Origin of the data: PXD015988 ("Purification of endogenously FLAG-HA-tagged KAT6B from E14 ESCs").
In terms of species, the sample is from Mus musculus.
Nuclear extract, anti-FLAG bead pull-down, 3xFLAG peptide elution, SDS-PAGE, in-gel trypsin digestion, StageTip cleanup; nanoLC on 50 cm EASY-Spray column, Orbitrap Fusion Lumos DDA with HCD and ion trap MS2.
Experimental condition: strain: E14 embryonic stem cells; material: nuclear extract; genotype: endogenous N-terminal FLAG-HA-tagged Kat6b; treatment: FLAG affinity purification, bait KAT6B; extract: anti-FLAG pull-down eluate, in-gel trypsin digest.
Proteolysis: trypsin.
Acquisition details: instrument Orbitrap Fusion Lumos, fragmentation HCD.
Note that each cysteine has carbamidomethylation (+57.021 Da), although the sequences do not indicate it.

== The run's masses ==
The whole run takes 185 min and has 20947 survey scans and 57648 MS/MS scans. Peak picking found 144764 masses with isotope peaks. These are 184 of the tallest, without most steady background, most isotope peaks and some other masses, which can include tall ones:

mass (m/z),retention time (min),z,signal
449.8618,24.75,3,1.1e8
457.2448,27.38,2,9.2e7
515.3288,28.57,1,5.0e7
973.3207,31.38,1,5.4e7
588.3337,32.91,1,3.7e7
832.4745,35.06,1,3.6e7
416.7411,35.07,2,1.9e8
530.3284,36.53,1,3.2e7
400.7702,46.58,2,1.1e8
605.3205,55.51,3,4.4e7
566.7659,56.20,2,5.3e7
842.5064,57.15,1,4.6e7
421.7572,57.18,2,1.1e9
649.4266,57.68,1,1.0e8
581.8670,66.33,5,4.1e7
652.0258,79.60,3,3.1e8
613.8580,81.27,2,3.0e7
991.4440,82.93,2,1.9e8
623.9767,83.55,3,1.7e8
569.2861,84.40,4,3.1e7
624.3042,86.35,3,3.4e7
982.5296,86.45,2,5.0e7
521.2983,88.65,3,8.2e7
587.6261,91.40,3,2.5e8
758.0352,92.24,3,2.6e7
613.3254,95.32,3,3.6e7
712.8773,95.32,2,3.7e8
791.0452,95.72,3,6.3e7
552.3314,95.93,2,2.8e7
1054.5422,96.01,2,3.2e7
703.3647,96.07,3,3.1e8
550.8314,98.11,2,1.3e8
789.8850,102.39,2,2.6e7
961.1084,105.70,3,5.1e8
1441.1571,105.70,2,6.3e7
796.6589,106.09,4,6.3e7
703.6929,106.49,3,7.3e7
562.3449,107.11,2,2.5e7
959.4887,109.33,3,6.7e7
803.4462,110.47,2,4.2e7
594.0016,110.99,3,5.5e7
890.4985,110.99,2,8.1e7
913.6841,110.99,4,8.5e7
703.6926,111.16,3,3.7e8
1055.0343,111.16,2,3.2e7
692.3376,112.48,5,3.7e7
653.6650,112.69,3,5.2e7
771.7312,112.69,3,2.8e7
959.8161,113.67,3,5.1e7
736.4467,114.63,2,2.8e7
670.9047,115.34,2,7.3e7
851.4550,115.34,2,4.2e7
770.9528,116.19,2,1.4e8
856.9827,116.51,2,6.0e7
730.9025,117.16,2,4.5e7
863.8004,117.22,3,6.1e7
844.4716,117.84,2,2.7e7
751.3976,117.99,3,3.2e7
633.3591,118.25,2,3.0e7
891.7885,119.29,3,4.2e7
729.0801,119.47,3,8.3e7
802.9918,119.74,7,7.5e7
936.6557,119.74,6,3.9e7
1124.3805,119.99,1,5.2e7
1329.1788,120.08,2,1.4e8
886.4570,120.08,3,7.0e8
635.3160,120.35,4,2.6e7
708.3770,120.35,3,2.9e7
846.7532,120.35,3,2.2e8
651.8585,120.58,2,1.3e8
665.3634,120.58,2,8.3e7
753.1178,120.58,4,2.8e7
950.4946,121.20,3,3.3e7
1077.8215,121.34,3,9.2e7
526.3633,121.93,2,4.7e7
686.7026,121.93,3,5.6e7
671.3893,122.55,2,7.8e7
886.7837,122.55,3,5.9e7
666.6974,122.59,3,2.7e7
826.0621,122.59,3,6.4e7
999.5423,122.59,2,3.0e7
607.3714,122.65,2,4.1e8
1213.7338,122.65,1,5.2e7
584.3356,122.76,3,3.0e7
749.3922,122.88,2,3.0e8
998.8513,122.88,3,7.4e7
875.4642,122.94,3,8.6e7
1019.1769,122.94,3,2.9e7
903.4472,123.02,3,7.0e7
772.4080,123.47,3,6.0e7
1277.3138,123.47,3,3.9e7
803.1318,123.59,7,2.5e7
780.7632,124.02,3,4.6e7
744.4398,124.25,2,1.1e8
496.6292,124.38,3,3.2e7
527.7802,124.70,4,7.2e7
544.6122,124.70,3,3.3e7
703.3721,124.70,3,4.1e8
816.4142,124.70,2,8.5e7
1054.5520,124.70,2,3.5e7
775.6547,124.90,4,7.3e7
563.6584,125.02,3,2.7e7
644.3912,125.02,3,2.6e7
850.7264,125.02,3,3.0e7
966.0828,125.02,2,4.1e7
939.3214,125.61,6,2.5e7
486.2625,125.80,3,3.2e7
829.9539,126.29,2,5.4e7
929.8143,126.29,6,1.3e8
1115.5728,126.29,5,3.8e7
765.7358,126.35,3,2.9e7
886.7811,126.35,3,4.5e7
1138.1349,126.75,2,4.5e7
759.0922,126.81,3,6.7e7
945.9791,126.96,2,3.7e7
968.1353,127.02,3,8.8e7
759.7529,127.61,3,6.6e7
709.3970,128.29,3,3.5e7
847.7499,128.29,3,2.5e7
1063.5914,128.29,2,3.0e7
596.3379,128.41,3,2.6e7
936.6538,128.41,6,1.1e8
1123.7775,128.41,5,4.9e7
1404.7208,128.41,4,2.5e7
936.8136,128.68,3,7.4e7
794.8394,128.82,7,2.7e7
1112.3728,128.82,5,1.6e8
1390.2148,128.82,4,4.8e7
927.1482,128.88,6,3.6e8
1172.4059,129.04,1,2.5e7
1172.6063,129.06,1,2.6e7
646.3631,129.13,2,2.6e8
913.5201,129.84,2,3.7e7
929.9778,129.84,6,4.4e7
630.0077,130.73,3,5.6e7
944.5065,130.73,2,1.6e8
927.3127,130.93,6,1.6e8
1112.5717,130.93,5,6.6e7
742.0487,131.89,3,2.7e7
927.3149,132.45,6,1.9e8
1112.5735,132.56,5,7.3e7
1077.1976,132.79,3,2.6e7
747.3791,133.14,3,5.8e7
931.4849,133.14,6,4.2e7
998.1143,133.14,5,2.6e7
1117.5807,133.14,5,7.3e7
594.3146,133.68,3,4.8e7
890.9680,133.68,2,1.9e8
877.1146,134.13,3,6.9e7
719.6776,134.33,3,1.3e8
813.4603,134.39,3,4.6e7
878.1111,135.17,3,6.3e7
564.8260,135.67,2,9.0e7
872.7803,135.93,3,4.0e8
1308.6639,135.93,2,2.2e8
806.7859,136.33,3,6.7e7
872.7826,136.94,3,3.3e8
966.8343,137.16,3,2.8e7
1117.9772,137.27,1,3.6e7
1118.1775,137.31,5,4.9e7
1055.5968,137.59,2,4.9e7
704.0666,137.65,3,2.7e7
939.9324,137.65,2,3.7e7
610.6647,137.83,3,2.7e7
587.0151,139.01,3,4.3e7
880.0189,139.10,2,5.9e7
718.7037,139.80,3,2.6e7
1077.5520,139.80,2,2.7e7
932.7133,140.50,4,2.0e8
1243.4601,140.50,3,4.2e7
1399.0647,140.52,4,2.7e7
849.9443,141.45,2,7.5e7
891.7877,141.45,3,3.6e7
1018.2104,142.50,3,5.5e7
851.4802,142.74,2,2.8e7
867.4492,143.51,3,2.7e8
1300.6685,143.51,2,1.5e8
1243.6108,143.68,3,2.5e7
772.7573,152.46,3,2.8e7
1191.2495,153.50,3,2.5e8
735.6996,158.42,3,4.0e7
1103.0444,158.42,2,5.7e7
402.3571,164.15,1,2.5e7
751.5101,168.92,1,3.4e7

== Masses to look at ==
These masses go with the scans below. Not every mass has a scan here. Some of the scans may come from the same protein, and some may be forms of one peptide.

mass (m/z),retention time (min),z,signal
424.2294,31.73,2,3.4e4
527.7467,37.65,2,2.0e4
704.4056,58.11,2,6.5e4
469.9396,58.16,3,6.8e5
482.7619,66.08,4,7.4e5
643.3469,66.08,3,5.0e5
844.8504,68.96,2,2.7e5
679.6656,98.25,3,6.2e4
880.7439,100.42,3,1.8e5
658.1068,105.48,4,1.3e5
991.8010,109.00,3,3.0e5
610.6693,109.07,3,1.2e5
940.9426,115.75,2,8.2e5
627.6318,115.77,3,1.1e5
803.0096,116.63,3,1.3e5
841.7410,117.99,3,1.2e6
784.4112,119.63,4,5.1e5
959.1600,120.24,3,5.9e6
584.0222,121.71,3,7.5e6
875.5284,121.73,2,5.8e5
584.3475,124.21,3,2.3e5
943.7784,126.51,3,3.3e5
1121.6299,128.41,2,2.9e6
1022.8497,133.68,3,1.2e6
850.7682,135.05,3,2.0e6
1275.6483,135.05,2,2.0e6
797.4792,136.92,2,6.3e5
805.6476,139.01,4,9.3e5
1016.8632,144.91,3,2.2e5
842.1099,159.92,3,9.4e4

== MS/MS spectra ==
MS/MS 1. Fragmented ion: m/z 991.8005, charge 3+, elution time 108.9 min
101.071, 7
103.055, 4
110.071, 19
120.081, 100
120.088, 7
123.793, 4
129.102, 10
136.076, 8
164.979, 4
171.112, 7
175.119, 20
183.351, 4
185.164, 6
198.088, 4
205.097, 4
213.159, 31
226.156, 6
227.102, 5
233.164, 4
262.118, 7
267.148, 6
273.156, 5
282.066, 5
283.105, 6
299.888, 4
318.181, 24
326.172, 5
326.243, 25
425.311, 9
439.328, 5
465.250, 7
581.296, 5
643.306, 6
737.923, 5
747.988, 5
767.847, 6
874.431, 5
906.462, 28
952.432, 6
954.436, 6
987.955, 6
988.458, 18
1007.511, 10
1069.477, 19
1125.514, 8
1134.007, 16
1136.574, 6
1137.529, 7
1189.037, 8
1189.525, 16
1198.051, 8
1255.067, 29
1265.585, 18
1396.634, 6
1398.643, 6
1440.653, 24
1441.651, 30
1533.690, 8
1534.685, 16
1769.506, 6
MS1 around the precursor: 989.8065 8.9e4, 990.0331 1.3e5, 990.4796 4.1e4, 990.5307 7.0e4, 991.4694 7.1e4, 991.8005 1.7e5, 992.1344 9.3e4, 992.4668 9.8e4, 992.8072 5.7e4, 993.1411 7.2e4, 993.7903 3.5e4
Candidate: IGFFNQQ(deam)YAEQLHMEETPTEYLQR (low); IGFFNQQYAEQLHMEETPTEYLQR as its M+1 isotope (very low); IGFFNQ(deam)QYAEQLHMEETPTEYLQR (very low)
From: ATP-binding cassette sub-family F member 1 (Abcf1, Q6P542)
Fragment ions, assuming the first: 101.071: Imm-Q, 110.071: Imm-H, 120.081: Imm-F, 136.076: Imm-Y, 171.112: b2, 175.119: y1, 205.097: GF internal, 262.118: FN internal, 318.181: b3, 465.250: b4, 906.462: y7, 952.432: y15(2+), 987.955: y16(2+), 1007.511: y8, 1069.477: y17(2+), 1125.514: y18-NH3(2+), 1134.007: y18(2+), 1136.574: y9, 1189.037: b20-H2O(2+), 1189.525: b20-NH3(2+), 1198.051: b20(2+), 1255.067: y20(2+), 1265.585: y10, 1396.634: y11, 1440.653: b12, 1441.651: b12+i, 1533.690: y12

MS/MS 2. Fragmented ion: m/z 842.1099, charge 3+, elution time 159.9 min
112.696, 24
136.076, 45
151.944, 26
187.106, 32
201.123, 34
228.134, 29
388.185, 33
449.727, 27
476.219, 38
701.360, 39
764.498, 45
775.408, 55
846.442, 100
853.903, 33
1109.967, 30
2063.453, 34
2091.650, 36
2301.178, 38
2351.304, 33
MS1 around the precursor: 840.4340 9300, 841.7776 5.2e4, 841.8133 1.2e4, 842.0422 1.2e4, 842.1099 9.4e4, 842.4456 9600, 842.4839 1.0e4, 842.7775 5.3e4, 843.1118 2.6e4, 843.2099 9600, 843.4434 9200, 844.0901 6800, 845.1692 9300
Candidate: VSSLFGILSPTSDLM(ox)LASVLWDR as its M+1 isotope (low)
From: Nuclear pore complex protein Nup133 (Nup133, Q8R0G9), if the peptide is right
Fragment ions: 187.106: b2, 476.219: y3, 775.408: y6, 846.442: y7

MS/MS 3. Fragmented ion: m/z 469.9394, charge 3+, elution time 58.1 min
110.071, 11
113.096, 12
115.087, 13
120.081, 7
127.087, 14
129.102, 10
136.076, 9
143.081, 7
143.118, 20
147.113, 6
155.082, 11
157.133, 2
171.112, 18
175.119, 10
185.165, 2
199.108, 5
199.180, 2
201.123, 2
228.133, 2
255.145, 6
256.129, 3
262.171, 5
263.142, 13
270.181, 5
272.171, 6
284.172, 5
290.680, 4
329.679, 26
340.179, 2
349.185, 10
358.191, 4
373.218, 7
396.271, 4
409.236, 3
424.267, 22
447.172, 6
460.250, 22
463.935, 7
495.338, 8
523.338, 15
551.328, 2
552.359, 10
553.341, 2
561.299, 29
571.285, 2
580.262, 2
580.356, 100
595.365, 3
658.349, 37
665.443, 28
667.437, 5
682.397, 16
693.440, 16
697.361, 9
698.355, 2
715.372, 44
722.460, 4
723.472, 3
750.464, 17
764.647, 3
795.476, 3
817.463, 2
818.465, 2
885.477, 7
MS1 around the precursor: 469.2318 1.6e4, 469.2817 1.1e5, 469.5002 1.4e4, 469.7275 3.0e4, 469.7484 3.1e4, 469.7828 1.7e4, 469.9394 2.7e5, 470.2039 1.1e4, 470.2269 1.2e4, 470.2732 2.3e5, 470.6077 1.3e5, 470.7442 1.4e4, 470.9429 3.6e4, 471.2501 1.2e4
Candidate: RGPLVGIGPTSTPR (high)
From: Nuclear pore complex protein Nup133 (Nup133, Q8R0G9)
Fragment ions: 127.087: GP-CO internal, 143.118: GI-CO internal, 155.082: GP internal, 171.112: GI internal, 175.119: y1, 199.108: PT internal, 228.133: GIG internal, 255.145: y2-NH3, 256.129: GPT internal, 262.171: b5(2+), 270.181: LVG internal, 272.171: y2, 290.680: b6(2+), 329.679: y6(2+), 349.185: y7-H2O(2+), 358.191: y7(2+), 373.218: y3, 396.271: a4, 424.267: b4, 460.250: y4, 463.935: prec-H2O(3+), 495.338: a5, 523.338: b5, 552.359: a6, 561.299: y5, 580.356: b6, 658.349: y6, 665.443: a7, 693.440: b7, 697.361: y7-H2O, 715.372: y7, 750.464: b8, 885.477: y9

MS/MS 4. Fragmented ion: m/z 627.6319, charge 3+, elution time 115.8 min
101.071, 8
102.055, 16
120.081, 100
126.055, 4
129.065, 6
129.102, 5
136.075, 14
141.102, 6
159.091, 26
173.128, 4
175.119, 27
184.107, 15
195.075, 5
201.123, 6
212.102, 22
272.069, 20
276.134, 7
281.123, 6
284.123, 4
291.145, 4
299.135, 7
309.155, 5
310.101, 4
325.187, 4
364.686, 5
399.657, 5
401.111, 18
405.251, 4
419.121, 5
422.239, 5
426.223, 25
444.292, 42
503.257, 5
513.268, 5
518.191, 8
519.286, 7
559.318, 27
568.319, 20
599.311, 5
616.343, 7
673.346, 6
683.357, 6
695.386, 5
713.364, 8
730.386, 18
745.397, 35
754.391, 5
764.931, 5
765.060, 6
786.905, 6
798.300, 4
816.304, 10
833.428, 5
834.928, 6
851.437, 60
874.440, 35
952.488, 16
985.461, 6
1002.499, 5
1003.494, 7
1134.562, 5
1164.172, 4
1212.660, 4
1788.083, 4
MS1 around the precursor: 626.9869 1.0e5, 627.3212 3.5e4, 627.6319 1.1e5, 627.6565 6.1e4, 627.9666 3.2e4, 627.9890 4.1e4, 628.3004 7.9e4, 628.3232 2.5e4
Candidate: ECEVPNSLTPADVFFR (high)
From: Nuclear pore complex protein Nup133 (Nup133, Q8R0G9)
Fragment ions: 102.055: a1, 120.081: Imm-F, 173.128: SL-CO internal, 175.119: y1, 201.123: SL internal, 272.069: b2-H2O, 281.123: PNS-H2O internal, 284.123: PAD internal, 299.135: PNS internal, 401.111: b3-H2O, 419.121: b3, 426.223: y7(2+), 513.268: PNSLT internal, 518.191: b4, 568.319: y4, 673.346: y12-H2O(2+), 683.357: y5, 754.391: y6, 798.300: b7-H2O, 816.304: b7, 833.428: y7-H2O, 851.437: y7, 952.488: y8
Apparently also in the isolation window: NPPPPINFQEWDGLVR, charge 3, m/z 626.99; its peaks: 212.102: b2, 309.155: b3, 444.292: y4, 503.257: b5, 559.318: y5, 616.343: b6, 730.386: b7, 745.397: y6, 874.440: y7, 1002.499: y8, 1134.562: b10

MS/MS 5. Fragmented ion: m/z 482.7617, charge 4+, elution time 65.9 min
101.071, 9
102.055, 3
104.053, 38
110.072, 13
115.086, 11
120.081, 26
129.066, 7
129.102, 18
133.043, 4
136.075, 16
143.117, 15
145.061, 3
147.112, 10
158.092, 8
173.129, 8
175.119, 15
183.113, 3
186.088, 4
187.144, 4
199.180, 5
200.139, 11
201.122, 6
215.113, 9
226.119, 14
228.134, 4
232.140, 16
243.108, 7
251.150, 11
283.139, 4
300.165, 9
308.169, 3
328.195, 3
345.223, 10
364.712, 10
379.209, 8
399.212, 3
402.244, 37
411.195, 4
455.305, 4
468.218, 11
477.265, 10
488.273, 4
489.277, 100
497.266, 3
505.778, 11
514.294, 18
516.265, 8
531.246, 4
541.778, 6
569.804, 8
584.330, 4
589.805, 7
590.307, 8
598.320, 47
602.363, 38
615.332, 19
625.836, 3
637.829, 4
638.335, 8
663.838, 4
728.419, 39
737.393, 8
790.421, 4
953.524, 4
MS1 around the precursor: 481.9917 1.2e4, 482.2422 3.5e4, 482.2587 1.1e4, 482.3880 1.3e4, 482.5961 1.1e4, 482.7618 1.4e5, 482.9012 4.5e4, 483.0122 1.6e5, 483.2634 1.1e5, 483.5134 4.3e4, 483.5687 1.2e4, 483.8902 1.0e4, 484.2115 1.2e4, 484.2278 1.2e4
Candidate: IHQHVLPQGQGMLSGIGR (high)
From: Nuclear pore complex protein Nup133 (Nup133, Q8R0G9)
Fragment ions: 101.071: Imm-Q, 104.053: Imm-M, 110.072: Imm-H, 145.061: SG internal, 158.092: y1-NH3, 173.129: LS-CO internal, 175.119: y1, 183.113: LS-H2O internal, 186.088: QG internal, 201.122: LS internal, 215.113: y2-NH3, 226.119: PQ internal, 228.134: GIG internal, 232.140: y2, 243.108: GQG internal, 251.150: b2, 283.139: PQG internal, 308.169: b5(2+), 328.195: y3-NH3, 345.223: y3, 364.712: b6(2+), 379.209: b3, 399.212: b11(3+), 402.244: y4, 411.195: PQGQ internal, 468.218: PQGQG internal, 477.265: b8(2+), 488.273: a4, 489.277: y5, 497.266: b9-NH3(2+), 505.778: b9(2+), 516.265: b4, 569.804: b10(2+), 589.805: b11-NH3(2+), 590.307: b11-NH3(2+)+i, 598.320: b11(2+), 602.363: y6, 615.332: b5, 663.838: b12(2+), 728.419: b6, 790.421: y8, 953.524: b8

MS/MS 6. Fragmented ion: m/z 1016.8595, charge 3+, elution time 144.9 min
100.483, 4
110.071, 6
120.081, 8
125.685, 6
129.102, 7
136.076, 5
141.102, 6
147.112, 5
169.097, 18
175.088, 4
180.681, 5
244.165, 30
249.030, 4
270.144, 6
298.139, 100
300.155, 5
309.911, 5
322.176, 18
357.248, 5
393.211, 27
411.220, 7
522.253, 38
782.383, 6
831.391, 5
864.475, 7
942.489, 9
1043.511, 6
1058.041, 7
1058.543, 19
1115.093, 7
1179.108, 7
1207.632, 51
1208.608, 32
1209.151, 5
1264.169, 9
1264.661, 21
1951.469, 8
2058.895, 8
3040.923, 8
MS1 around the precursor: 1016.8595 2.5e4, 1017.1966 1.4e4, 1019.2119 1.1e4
Candidate: (pyro)-QLPAEIGELCNLITLDVAHNQLEHLPK (fairly high)
From: Leucine-rich repeat protein SHOC-2 (Shoc2, O88520)
Fragment ions: 110.071: Imm-H, 129.102: y1-H2O, 147.112: y1, 244.165: y2, 298.139: PAE internal, 300.155: EIG internal, 322.176: b3, 357.248: y3, 393.211: b4, 411.220: LPAE internal, 522.253: b5, 864.475: y15(2+), 1058.041: y18(2+), 1179.108: y20(2+), 1207.632: y21(2+), 1264.169: y22(2+), 1264.661: y22(2+)+i

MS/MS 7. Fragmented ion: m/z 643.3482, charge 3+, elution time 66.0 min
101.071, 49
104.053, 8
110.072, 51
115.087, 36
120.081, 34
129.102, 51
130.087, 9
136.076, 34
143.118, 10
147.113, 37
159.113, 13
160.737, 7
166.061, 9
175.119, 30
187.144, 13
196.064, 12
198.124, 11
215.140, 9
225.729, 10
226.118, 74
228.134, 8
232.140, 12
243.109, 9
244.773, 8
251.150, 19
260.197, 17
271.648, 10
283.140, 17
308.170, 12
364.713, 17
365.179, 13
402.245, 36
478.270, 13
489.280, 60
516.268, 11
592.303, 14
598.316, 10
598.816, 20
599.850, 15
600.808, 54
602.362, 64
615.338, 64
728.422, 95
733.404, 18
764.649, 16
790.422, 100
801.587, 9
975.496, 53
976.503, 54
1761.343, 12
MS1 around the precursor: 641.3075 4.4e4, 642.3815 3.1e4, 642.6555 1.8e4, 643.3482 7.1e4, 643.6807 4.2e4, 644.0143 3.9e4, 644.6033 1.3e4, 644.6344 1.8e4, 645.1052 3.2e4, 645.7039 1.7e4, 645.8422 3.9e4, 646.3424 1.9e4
The same neutral mass as scan 5, at another charge and at about the same time. Recurring here: that scan's b6(2+), b11(2+), y1, y2, y4, y5, y6 and y8.
Candidate: IHQHVLPQGQGMLSGIGR (high)
From: Nuclear pore complex protein Nup133 (Nup133, Q8R0G9)
Fragment ions: 101.071: Imm-Q, 104.053: Imm-M, 110.072: Imm-H, 175.119: y1, 198.124: PQ-CO internal, 226.118: PQ internal, 228.134: GIG internal, 232.140: y2, 243.109: GQG internal, 251.150: b2, 283.140: PQG internal, 308.170: b5(2+), 364.713: b6(2+), 402.245: y4, 489.280: y5, 516.268: b4, 592.303: y12-NH3(2+), 598.316: b11(2+), 600.808: y12(2+), 602.362: y6, 615.338: b5, 728.422: b6, 733.404: y7, 790.422: y8, 975.496: y10, 976.503: y10+i

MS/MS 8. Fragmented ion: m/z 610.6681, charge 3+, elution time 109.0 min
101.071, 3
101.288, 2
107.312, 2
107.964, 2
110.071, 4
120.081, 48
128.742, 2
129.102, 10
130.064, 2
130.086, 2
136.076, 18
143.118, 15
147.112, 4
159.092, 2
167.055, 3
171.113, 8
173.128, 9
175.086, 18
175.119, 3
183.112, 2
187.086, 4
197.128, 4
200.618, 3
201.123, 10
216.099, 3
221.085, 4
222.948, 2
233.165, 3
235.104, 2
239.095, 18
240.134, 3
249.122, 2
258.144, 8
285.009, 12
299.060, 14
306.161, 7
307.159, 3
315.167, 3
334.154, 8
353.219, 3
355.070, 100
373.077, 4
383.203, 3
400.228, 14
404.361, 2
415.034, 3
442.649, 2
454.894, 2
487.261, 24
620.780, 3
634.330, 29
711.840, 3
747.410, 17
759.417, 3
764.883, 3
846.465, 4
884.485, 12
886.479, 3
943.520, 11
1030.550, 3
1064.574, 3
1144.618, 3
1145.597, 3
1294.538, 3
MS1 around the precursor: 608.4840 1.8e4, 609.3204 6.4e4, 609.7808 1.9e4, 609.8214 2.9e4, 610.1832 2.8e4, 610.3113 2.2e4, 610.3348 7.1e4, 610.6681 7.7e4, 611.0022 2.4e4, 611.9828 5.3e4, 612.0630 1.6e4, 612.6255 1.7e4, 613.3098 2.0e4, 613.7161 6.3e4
Candidate: GLSLGSAVNSPVLFSPAGR as its M+1 isotope (high)
From: Nuclear pore complex protein Nup133 (Nup133, Q8R0G9)
Fragment ions: 120.081: Imm-F, 143.118: a2, 171.113: b2, 175.119: y1, 200.618: y4(2+), 216.099: GSA internal, 240.134: b3-H2O, 258.144: b3, 315.167: GSAV internal, 353.219: b4-H2O, 383.203: y4-NH3, 400.228: y4, 487.261: y5, 634.330: y6, 747.410: y7, 943.520: y9, 1030.550: y10, 1064.574: b12-H2O, 1144.618: y11

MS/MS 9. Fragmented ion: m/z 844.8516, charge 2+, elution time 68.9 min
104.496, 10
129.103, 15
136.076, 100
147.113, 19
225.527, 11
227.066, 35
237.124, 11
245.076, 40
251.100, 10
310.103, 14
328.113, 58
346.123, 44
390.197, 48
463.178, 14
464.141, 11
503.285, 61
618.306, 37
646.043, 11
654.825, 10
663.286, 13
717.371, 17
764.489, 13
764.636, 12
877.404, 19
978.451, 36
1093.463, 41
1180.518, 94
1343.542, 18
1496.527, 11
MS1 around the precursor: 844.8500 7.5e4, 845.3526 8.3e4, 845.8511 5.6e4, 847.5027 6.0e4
Candidate: EDTYSDTCVDLGGEK (high)
From: Nuclear pore complex protein Nup133 (Nup133, Q8R0G9)
Fragment ions: 129.103: y1-H2O, 136.076: Imm-Y, 147.113: y1, 227.066: b2-H2O, 245.076: b2, 251.100: YS internal, 328.113: b3-H2O, 346.123: b3, 390.197: y4, 464.141: SDTC internal, 503.285: y5, 618.306: y6, 663.286: y12-H2O(2+), 717.371: y7, 877.404: y8, 978.451: y9, 1180.518: y11

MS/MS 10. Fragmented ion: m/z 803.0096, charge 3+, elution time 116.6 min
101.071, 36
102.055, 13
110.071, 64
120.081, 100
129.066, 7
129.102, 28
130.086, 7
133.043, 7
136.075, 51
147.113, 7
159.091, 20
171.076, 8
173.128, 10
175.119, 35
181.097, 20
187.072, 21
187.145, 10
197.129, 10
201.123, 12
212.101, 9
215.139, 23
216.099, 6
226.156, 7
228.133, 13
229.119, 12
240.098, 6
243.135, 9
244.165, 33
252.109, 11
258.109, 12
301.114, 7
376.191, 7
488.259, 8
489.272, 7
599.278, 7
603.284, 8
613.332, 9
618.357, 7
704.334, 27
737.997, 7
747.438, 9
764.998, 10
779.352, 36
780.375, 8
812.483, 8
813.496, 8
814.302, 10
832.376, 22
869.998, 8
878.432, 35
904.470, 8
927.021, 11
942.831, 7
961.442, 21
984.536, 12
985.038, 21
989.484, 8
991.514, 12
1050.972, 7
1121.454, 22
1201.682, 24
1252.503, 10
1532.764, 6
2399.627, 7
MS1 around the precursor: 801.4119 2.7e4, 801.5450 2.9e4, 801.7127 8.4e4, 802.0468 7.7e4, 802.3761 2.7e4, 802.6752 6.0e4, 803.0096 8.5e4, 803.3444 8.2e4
Candidate: YCDFDILVQMCEQTDNQAR as its M+1 isotope (high)
From: Nuclear pore complex protein Nup133 (Nup133, Q8R0G9)
Fragment ions: 101.071: Imm-Q, 102.055: Imm-E, 120.081: Imm-F, 133.043: Imm-C(cam), 136.075: Imm-Y, 175.119: y1, 488.259: y4, 489.272: FDIL internal, 603.284: y5, 704.334: y6, 814.302: b6, 832.376: y7, 961.442: y8, 1121.454: y9, 1252.503: y10

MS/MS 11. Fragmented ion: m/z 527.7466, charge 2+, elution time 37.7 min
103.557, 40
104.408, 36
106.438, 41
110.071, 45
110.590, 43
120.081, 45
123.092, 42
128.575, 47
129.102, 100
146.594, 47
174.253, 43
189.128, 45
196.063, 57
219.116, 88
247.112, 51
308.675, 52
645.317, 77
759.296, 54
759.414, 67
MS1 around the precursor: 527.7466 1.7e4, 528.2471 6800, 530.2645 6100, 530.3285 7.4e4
Candidate: M(ox)VYPQADSK (fairly high)
From: Nuclear pore complex protein Nup133 (Nup133, Q8R0G9)
Fragment ions: 129.102: y1-H2O, 219.116: a2, 247.112: b2, 645.317: y6

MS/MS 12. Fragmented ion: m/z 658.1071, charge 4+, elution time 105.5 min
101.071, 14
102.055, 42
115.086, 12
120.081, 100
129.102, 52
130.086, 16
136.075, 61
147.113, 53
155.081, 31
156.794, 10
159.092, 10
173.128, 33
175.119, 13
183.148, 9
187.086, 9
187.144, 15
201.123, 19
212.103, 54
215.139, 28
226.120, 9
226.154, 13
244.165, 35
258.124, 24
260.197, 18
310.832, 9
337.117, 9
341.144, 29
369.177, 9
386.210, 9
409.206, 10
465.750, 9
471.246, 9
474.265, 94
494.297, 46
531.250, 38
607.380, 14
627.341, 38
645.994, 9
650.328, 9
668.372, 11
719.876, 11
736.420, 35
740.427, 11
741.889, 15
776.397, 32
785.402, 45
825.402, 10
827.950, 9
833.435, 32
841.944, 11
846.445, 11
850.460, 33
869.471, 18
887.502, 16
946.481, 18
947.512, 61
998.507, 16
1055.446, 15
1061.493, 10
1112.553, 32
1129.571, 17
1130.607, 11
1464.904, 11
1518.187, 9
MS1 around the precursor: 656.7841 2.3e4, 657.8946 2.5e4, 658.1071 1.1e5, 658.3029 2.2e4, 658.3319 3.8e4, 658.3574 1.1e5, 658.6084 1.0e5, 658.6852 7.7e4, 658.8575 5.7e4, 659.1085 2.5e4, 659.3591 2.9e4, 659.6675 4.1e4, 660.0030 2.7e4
Candidate: LRELDLEENKLESLPNEIAYLK (high)
From: Leucine-rich repeat protein SHOC-2 (Shoc2, O88520)
Fragment ions: 102.055: Imm-E, 129.102: y1-H2O, 130.086: y1-NH3, 136.075: Imm-Y, 147.113: y1, 173.128: SL-CO internal, 201.123: SL internal, 212.103: PN internal, 260.197: y2, 341.144: PNE internal, 465.750: y8-NH3(2+), 471.246: ELDL internal, 474.265: y8(2+), 494.297: y4, 607.380: y5, 627.341: b5, 668.372: y17(3+), 736.420: y6, 740.427: b6, 741.889: b12(2+), 776.397: b13-H2O(2+), 785.402: b13(2+), 833.435: y7-NH3, 841.944: b14(2+), 850.460: y7, 869.471: b7, 947.512: y8, 998.507: b8, 1112.553: b9, 1130.607: y10-NH3

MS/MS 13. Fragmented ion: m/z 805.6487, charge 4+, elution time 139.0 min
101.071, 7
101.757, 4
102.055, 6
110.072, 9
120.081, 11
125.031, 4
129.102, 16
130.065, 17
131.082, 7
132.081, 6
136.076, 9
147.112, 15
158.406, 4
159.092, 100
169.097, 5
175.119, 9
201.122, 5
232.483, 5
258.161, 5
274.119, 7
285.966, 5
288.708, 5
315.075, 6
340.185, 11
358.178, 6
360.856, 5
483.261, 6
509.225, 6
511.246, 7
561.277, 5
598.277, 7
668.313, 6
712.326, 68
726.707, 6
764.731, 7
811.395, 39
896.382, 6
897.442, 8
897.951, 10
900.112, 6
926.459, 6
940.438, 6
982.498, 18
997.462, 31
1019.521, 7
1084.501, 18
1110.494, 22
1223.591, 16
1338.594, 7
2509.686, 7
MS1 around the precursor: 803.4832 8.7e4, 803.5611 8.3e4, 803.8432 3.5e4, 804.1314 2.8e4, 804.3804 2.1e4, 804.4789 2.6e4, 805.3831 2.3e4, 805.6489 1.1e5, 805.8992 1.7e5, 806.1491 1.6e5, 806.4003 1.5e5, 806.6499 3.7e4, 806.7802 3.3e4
Candidate: SADLEHDQTLLDKLVDGLATSWVNSSNYK (fairly high)
From: CLIP-associating protein 1 (Clasp1, Q80TV8)
Fragment ions: 101.071: Imm-Q, 102.055: Imm-E, 110.072: Imm-H, 129.102: y1-H2O, 131.082: a2, 136.076: Imm-Y, 147.112: y1, 159.092: Imm-W, 274.119: SW internal, 511.246: y4, 598.277: y5, 712.326: y6, 811.395: y7, 896.382: b8, 897.442: b16(2+), 897.951: b16(2+)+i, 982.498: b18(2+), 997.462: y8, 1084.501: y9, 1110.494: b10, 1223.591: b11, 1338.594: b12

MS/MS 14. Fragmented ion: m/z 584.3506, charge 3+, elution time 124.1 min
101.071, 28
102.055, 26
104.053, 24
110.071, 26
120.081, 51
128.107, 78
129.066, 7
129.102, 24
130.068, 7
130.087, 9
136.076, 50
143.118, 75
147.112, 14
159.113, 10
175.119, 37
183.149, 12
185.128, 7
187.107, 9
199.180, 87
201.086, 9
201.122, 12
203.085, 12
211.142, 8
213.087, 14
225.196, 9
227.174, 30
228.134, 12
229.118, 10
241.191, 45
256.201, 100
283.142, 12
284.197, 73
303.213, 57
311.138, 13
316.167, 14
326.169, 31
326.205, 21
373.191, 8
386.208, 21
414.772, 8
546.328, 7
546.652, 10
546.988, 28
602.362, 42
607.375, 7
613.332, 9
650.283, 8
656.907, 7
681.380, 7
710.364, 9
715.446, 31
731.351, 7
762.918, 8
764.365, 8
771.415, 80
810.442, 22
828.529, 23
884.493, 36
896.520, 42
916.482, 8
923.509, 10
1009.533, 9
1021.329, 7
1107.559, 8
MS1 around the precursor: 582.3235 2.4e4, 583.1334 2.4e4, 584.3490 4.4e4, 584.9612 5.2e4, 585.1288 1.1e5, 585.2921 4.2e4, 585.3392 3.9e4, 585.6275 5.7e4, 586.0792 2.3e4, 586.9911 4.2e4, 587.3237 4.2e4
Candidate: LPDLVNSAILLALN(deam)KR (high)
From: Nuclear pore complex protein Nup133 (Nup133, Q8R0G9)
Fragment ions: 175.119: y1, 183.149: a2, 211.142: b2, 303.213: y2, 326.169: b3, 414.772: y7(2+), 602.362: y5, 607.375: y11(2+), 656.907: y12(2+), 715.446: y6, 810.442: b8, 828.529: y7, 923.509: b9

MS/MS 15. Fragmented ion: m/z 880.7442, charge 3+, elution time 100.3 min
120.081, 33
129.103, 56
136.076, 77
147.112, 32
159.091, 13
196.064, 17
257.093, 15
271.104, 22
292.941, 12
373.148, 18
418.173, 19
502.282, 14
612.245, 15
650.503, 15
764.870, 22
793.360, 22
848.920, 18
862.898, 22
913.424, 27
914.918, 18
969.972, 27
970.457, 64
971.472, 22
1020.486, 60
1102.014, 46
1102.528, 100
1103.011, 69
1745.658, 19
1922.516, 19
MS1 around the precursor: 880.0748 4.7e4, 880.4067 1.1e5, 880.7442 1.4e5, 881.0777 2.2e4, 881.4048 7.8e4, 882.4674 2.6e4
Candidate: GGSSFYTLTSSNISKWELDDSSEK as its M+2 isotope (fairly high)
From: Nuclear pore complex protein Nup133 (Nup133, Q8R0G9)
Fragment ions: 120.081: Imm-F, 129.103: y1-H2O, 136.076: Imm-Y, 147.112: y1, 159.091: Imm-W, 271.104: b4-H2O, 418.173: b5-H2O, 793.360: y7, 862.898: y15(2+), 913.424: y16(2+), 914.918: b17-NH3(2+), 969.972: y17(2+), 971.472: b18-NH3(2+), 1020.486: y18(2+), 1102.014: y19(2+)

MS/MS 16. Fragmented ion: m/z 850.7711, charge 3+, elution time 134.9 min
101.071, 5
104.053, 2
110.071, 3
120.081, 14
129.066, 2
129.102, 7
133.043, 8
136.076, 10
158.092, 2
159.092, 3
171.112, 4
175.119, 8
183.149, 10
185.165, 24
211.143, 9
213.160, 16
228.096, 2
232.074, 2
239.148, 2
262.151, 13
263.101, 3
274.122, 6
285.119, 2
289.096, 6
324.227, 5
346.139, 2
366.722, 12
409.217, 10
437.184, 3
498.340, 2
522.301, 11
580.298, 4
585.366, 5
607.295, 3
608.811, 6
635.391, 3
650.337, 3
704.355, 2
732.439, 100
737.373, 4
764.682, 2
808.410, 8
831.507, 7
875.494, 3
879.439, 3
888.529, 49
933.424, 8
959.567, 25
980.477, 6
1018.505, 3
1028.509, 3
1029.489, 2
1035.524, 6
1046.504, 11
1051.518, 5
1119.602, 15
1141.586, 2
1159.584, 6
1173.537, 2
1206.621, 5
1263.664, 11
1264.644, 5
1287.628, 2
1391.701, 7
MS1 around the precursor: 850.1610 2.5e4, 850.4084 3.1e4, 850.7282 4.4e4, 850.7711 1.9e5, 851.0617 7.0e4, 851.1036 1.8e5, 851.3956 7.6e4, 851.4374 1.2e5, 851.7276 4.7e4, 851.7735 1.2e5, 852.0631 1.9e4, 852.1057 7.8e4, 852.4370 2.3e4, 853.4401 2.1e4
Candidate: IVFDTQGDGILGAGSCAGVPILFSR (high)
From: Nuclear pore complex protein Nup133 (Nup133, Q8R0G9)
Fragment ions: 101.071: Imm-Q, 120.081: Imm-F, 129.066: GA internal, 133.043: Imm-C(cam), 158.092: y1-NH3, 171.112: GI internal, 175.119: y1, 183.149: PI-CO internal, 185.165: a2, 211.143: PI internal, 213.160: b2, 232.074: CA internal, 262.151: y2, 263.101: FD internal, 289.096: CAG internal, 324.227: PIL internal, 366.722: y6(2+), 409.217: y3, 522.301: y4, 635.391: y5, 704.355: b6, 732.439: y6, 831.507: y7, 888.529: y8, 933.424: b9, 959.567: y9, 1028.509: b10-H2O, 1029.489: b10-NH3, 1046.504: b10, 1119.602: y10, 1141.586: b11-H2O, 1159.584: b11, 1206.621: y11, 1263.664: y12, 1391.701: y14
Apparently also in the isolation window: LCYVALDFEQEMATAASSSSLEK, charge 3, m/z 850.73; its peaks: 274.122: b2, 437.184: b3, 650.337: y6, 879.439: y9, 1051.518: y11

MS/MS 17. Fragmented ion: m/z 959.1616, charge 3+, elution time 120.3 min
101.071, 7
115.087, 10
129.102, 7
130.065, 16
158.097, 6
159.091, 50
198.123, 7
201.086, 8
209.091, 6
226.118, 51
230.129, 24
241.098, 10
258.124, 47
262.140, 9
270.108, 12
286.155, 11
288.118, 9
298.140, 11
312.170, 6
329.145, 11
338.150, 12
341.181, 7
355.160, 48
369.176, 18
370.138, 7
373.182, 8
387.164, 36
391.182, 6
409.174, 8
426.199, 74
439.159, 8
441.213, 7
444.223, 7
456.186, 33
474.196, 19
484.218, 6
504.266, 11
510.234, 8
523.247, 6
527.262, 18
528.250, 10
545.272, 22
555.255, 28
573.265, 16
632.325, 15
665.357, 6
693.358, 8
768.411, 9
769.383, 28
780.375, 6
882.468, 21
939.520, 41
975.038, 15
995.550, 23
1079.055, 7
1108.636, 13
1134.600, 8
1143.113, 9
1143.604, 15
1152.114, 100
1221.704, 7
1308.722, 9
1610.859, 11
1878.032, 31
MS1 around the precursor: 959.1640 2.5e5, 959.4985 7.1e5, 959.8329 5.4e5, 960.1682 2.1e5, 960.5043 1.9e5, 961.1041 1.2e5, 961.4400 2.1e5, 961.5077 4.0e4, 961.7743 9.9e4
Candidate: WAESVPQEAPGLSNTSLIILHQLEDK (high)
From: Nuclear pore complex protein Nup133 (Nup133, Q8R0G9)
Fragment ions: 101.071: Imm-Q, 129.102: y1-H2O, 159.091: Imm-W, 198.123: PQ-CO internal, 201.086: AE internal, 226.118: PQ internal, 230.129: a2, 258.124: b2, 262.140: y2, 270.108: AES-H2O internal, 288.118: AES internal, 298.140: EAP internal, 329.145: QEA internal, 355.160: PQE internal, 387.164: b3, 391.182: y3, 426.199: PQEA internal, 456.186: b4-H2O, 474.196: b4, 504.266: y4, 523.247: PQEAP internal, 545.272: a5, 555.255: b5-H2O, 573.265: b5, 632.325: y5, 769.383: y6, 882.468: y7, 939.520: y17(2+), 975.038: y18(2+), 995.550: y8, 1108.636: y9, 1143.113: y21-H2O(2+), 1143.604: y21-NH3(2+), 1152.114: y21(2+), 1878.032: y17

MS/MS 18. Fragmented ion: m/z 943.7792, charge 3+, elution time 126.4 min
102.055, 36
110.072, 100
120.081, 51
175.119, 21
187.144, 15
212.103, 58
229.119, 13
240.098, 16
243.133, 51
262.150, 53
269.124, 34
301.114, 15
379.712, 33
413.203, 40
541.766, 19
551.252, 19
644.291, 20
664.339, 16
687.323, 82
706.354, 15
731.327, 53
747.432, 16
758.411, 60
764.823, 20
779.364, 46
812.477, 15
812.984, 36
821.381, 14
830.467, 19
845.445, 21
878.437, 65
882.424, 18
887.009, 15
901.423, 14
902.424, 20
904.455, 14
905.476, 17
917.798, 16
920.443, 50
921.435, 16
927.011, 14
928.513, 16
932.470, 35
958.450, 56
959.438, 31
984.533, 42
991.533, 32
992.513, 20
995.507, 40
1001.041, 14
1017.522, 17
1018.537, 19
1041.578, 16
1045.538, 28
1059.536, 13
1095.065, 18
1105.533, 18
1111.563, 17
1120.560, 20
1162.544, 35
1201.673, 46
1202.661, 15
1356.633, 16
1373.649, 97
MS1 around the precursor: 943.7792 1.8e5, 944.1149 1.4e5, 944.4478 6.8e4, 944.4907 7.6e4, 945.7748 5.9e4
Candidate: SPLDPDSGLLSCTLPNGFGGLSGPEGER (fairly high)
From: Sentrin-specific protease 3 (Senp3, Q9EP97)
Fragment ions: 102.055: Imm-E, 120.081: Imm-F, 175.119: y1, 269.124: PNG internal, 413.203: b4, 644.291: y6, 687.323: y14(2+), 731.327: y7, 882.424: b9, 901.423: y9, 958.450: y10, 995.507: b10, 1059.536: y21(2+), 1105.533: y11, 1162.544: y12, 1356.633: y14-NH3, 1373.649: y14

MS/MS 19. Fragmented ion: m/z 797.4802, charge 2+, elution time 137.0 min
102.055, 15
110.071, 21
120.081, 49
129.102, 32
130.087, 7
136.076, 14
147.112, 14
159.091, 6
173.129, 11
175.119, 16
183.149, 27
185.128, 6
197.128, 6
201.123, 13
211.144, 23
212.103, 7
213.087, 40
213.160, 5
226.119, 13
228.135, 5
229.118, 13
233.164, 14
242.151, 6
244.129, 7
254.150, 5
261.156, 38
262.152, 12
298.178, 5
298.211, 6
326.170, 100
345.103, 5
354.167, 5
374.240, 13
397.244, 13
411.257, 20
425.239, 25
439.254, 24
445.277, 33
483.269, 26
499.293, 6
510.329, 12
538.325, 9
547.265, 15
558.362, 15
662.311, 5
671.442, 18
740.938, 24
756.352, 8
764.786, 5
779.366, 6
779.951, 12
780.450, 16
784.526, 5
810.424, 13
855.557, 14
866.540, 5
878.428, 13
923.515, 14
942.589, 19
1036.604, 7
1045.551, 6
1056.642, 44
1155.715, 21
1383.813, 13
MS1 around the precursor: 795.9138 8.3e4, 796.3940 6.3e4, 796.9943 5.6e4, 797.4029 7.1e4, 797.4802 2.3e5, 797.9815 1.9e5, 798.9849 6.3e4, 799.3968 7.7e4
Compared with scan 14, the neutral mass is about 157.08 Da lighter. The peaks in common include that scan's b2, b3, b8 and b9. Shifted by that mass: that scan's y5 to 445.277 (y4 here), y6 to 558.362 (y5 here), y7 to 671.442 (y6 here).
Candidate: LPDLVNSAILLALNK (high)
From: Nuclear pore complex protein Nup133 (Nup133, Q8R0G9)
Fragment ions: 129.102: y1-H2O, 130.087: y1-NH3, 147.112: y1, 183.149: a2, 185.128: AI internal, 201.123: DL-CO internal, 211.144: b2, 213.087: PD internal, 213.160: LV internal, 228.135: LN internal, 229.118: DL internal, 244.129: y2-NH3, 261.156: y2, 298.178: a3, 298.211: AIL internal, 326.170: b3, 374.240: y3, 411.257: a4, 425.239: PDLV internal, 439.254: b4, 445.277: y4, 510.329: a5, 538.325: b5, 558.362: y5, 671.442: y6, 740.938: y14(2+), 784.526: y7, 810.424: b8, 855.557: y8, 923.515: b9, 942.589: y9, 1036.604: b10, 1056.642: y10, 1155.715: y11, 1383.813: y13

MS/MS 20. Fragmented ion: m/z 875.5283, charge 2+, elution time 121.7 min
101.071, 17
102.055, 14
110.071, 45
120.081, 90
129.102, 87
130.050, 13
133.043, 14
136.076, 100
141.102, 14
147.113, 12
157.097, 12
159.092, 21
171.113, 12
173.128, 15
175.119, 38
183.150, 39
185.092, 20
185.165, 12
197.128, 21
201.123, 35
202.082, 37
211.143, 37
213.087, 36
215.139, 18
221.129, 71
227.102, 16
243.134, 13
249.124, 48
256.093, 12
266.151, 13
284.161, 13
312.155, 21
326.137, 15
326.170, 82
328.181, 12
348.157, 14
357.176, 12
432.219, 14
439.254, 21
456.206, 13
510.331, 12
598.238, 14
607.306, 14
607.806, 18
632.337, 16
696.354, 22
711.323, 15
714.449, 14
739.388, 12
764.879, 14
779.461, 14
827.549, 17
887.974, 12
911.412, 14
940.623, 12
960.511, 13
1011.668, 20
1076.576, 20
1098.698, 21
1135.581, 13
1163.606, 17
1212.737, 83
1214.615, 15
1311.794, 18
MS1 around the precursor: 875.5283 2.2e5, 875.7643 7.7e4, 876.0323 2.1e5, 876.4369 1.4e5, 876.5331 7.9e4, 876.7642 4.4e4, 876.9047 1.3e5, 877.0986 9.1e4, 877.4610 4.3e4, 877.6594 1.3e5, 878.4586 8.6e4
Compared with scan 14, the neutral mass is about 0.99 Da lighter. The peaks in common include that scan's b2, b3 and y1. Shifted by that mass: that scan's y6 to 714.449, y7 to 827.549.
Candidate: LPDLVNSAILLALNKR (high)
From: Nuclear pore complex protein Nup133 (Nup133, Q8R0G9)
Fragment ions: 175.119: y1, 183.150: a2, 211.143: b2, 326.170: b3, 439.254: b4, 714.449: y6, 739.388: b7, 779.461: b15-H2O(2+), 827.549: y7, 940.623: y8, 1011.668: y9, 1098.698: y10, 1212.737: y11, 1311.794: y12

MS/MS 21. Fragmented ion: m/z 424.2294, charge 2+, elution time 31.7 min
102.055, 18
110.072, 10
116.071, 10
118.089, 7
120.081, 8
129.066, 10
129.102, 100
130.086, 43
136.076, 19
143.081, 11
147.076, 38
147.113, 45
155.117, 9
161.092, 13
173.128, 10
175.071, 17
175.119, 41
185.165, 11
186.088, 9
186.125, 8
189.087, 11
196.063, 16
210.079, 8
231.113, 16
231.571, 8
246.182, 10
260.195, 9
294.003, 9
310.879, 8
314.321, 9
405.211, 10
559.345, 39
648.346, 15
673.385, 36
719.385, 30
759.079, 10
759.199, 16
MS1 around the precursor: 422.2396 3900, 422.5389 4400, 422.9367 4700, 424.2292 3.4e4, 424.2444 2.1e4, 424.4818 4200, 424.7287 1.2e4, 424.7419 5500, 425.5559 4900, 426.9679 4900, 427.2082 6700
Candidate: SSNAEVIK (fairly high)
From: Leucine-rich repeat protein SHOC-2 (Shoc2, O88520)
Fragment ions: 102.055: Imm-E, 129.102: y1-H2O, 130.086: y1-NH3, 147.076: a2, 147.113: y1, 175.071: b2, 260.195: y2, 559.345: y5, 673.385: y6

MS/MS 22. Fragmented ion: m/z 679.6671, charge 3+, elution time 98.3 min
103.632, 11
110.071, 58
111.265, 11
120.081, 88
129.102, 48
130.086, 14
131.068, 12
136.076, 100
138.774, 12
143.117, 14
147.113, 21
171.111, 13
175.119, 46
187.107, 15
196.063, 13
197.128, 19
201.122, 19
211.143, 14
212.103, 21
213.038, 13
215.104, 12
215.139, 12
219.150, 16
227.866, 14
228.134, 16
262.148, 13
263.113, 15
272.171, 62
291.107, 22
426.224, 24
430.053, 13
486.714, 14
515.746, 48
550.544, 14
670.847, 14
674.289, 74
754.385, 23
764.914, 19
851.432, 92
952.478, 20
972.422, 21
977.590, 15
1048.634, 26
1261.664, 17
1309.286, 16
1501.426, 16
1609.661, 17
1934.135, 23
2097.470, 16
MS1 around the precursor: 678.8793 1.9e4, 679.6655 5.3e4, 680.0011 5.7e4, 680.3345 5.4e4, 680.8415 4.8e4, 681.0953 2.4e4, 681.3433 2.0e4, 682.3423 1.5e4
Relative to scan 4, this peptide measures about 156.11 Da heavier. Recurring here: scan 4's y1, y6, y7, y7(2+) and y8. Moved by the same mass: scan 4's b4 to 674.289 (b5 here), b7 to 972.422 (b8 here).
Candidate: RECEVPNSLTPADVFFR (fairly high)
From: Nuclear pore complex protein Nup133 (Nup133, Q8R0G9)
Fragment ions: 120.081: Imm-F, 175.119: y1, 426.224: y7(2+), 486.714: b8(2+), 674.289: b5, 754.385: y6, 851.432: y7, 952.478: y8, 972.422: b8

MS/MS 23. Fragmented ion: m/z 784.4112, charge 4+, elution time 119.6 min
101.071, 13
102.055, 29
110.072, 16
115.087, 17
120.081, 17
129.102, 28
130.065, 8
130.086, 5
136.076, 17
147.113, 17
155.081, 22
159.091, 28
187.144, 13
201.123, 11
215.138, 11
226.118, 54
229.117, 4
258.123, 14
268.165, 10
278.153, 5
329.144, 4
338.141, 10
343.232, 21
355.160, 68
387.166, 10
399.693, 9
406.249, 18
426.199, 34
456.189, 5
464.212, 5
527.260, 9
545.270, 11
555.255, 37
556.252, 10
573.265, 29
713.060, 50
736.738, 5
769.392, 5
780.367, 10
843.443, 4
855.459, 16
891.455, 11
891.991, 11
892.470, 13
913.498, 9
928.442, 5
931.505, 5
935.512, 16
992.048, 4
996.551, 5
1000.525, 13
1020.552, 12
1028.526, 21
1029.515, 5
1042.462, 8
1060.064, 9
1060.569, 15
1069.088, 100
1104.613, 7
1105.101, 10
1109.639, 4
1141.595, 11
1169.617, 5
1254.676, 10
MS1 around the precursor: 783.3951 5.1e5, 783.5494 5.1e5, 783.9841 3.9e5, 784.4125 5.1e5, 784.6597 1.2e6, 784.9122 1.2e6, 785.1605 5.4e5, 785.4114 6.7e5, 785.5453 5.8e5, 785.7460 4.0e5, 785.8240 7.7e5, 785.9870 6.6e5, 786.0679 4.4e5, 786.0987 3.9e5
Compared with scan 17, this peptide measures about 259.15 Da heavier. The peaks in common include that scan's b2, b3 and b5. Shifted by that mass, divided by the ion's charge: scan 17's y6 to 1028.526 (y8 here), y8 to 1254.676 (y10 here), y17(2+) to 1069.088 (y19(2+) here), y18(2+) to 1104.613 (y20(2+) here).
Candidate: WAESVPQEAPGLSNTSLIILHQLEDKMK (high)
From: Nuclear pore complex protein Nup133 (Nup133, Q8R0G9)
Fragment ions: 101.071: Imm-Q, 102.055: Imm-E, 110.072: Imm-H, 129.102: y1-H2O, 130.086: y1-NH3, 147.113: y1, 155.081: PG internal, 159.091: Imm-W, 201.123: LS internal, 226.118: PQ internal, 258.123: b2, 268.165: PGL internal, 278.153: y2, 329.144: QEA internal, 355.160: PQE internal, 387.166: b3, 406.249: y3, 426.199: PQEA internal, 456.189: b4-H2O, 545.270: a5, 555.255: b5-H2O, 573.265: b5, 713.060: y19(3+), 736.738: y20(3+), 780.367: b7-H2O, 891.455: y7, 891.991: y15(2+), 935.512: y16(2+), 992.048: y17(2+), 1020.552: y18(2+), 1028.526: y8, 1060.569: y19-NH3(2+), 1069.088: y19(2+), 1104.613: y20(2+), 1141.595: y9, 1254.676: y10

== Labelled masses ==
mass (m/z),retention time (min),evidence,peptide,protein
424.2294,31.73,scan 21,SSNAEVIK,Shoc2
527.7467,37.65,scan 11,M(ox)VYPQADSK,Nup133
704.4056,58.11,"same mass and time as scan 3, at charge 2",RGPLVGIGPTSTPR,Nup133
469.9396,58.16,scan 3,RGPLVGIGPTSTPR,Nup133
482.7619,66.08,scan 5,IHQHVLPQGQGMLSGIGR,Nup133
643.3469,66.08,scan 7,IHQHVLPQGQGMLSGIGR,Nup133
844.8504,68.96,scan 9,EDTYSDTCVDLGGEK,Nup133
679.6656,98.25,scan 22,RECEVPNSLTPADVFFR,Nup133
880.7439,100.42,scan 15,GGSSFYTLTSSNISKWELDDSSEK as its M+2 isotope,Nup133
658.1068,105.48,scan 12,LRELDLEENKLESLPNEIAYLK,Shoc2
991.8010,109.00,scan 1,IGFFNQQ(deam)YAEQLHMEETPTEYLQR (modification uncertain),Abcf1
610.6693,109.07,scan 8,GLSLGSAVNSPVLFSPAGR as its M+1 isotope,Nup133
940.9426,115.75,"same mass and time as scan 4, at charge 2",ECEVPNSLTPADVFFR,Nup133
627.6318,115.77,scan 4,ECEVPNSLTPADVFFR,Nup133
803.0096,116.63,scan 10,YCDFDILVQMCEQTDNQAR as its M+1 isotope,Nup133
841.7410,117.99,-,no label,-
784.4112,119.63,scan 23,WAESVPQEAPGLSNTSLIILHQLEDKMK,Nup133
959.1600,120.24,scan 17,WAESVPQEAPGLSNTSLIILHQLEDK,Nup133
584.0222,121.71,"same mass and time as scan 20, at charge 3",LPDLVNSAILLALNKR,Nup133
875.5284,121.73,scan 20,LPDLVNSAILLALNKR,Nup133
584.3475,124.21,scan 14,LPDLVNSAILLALN(deam)KR,Nup133
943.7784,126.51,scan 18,SPLDPDSGLLSCTLPNGFGGLSGPEGER,Senp3
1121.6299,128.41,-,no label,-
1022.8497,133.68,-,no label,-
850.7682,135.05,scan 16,IVFDTQGDGILGAGSCAGVPILFSR,Nup133
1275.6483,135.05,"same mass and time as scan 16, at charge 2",IVFDTQGDGILGAGSCAGVPILFSR,Nup133
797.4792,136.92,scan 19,LPDLVNSAILLALNK,Nup133
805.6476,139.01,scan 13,SADLEHDQTLLDKLVDGLATSWVNSSNYK,Clasp1
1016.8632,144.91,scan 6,(pyro)-QLPAEIGELCNLITLDVAHNQLEHLPK,Shoc2
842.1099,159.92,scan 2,VSSLFGILSPTSDLM(ox)LASVLWDR as its M+1 isotope (uncertain),"Nup133, if the peptide is right"

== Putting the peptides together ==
- Scans 3, 4, 5, 7, 8, 9, 10, 11, 14, 15, 16, 17, 19, 20, 22 and 23: 14 peptides of Nuclear pore complex protein Nup133 (Nup133, Q8R0G9). These scans cover residues 17-30, 35-53, 192-206, 239-256, 281-304, 441-465, 578-605, 659-690, 787-795 and 865-883 of its 1155 residues. Scan 2 may belong here too.
- Scans 6, 12 and 21: 3 peptides of Leucine-rich repeat protein SHOC-2 (Shoc2, O88520). These scans cover residues 85-92, 229-255 and 450-471 of its 582 residues.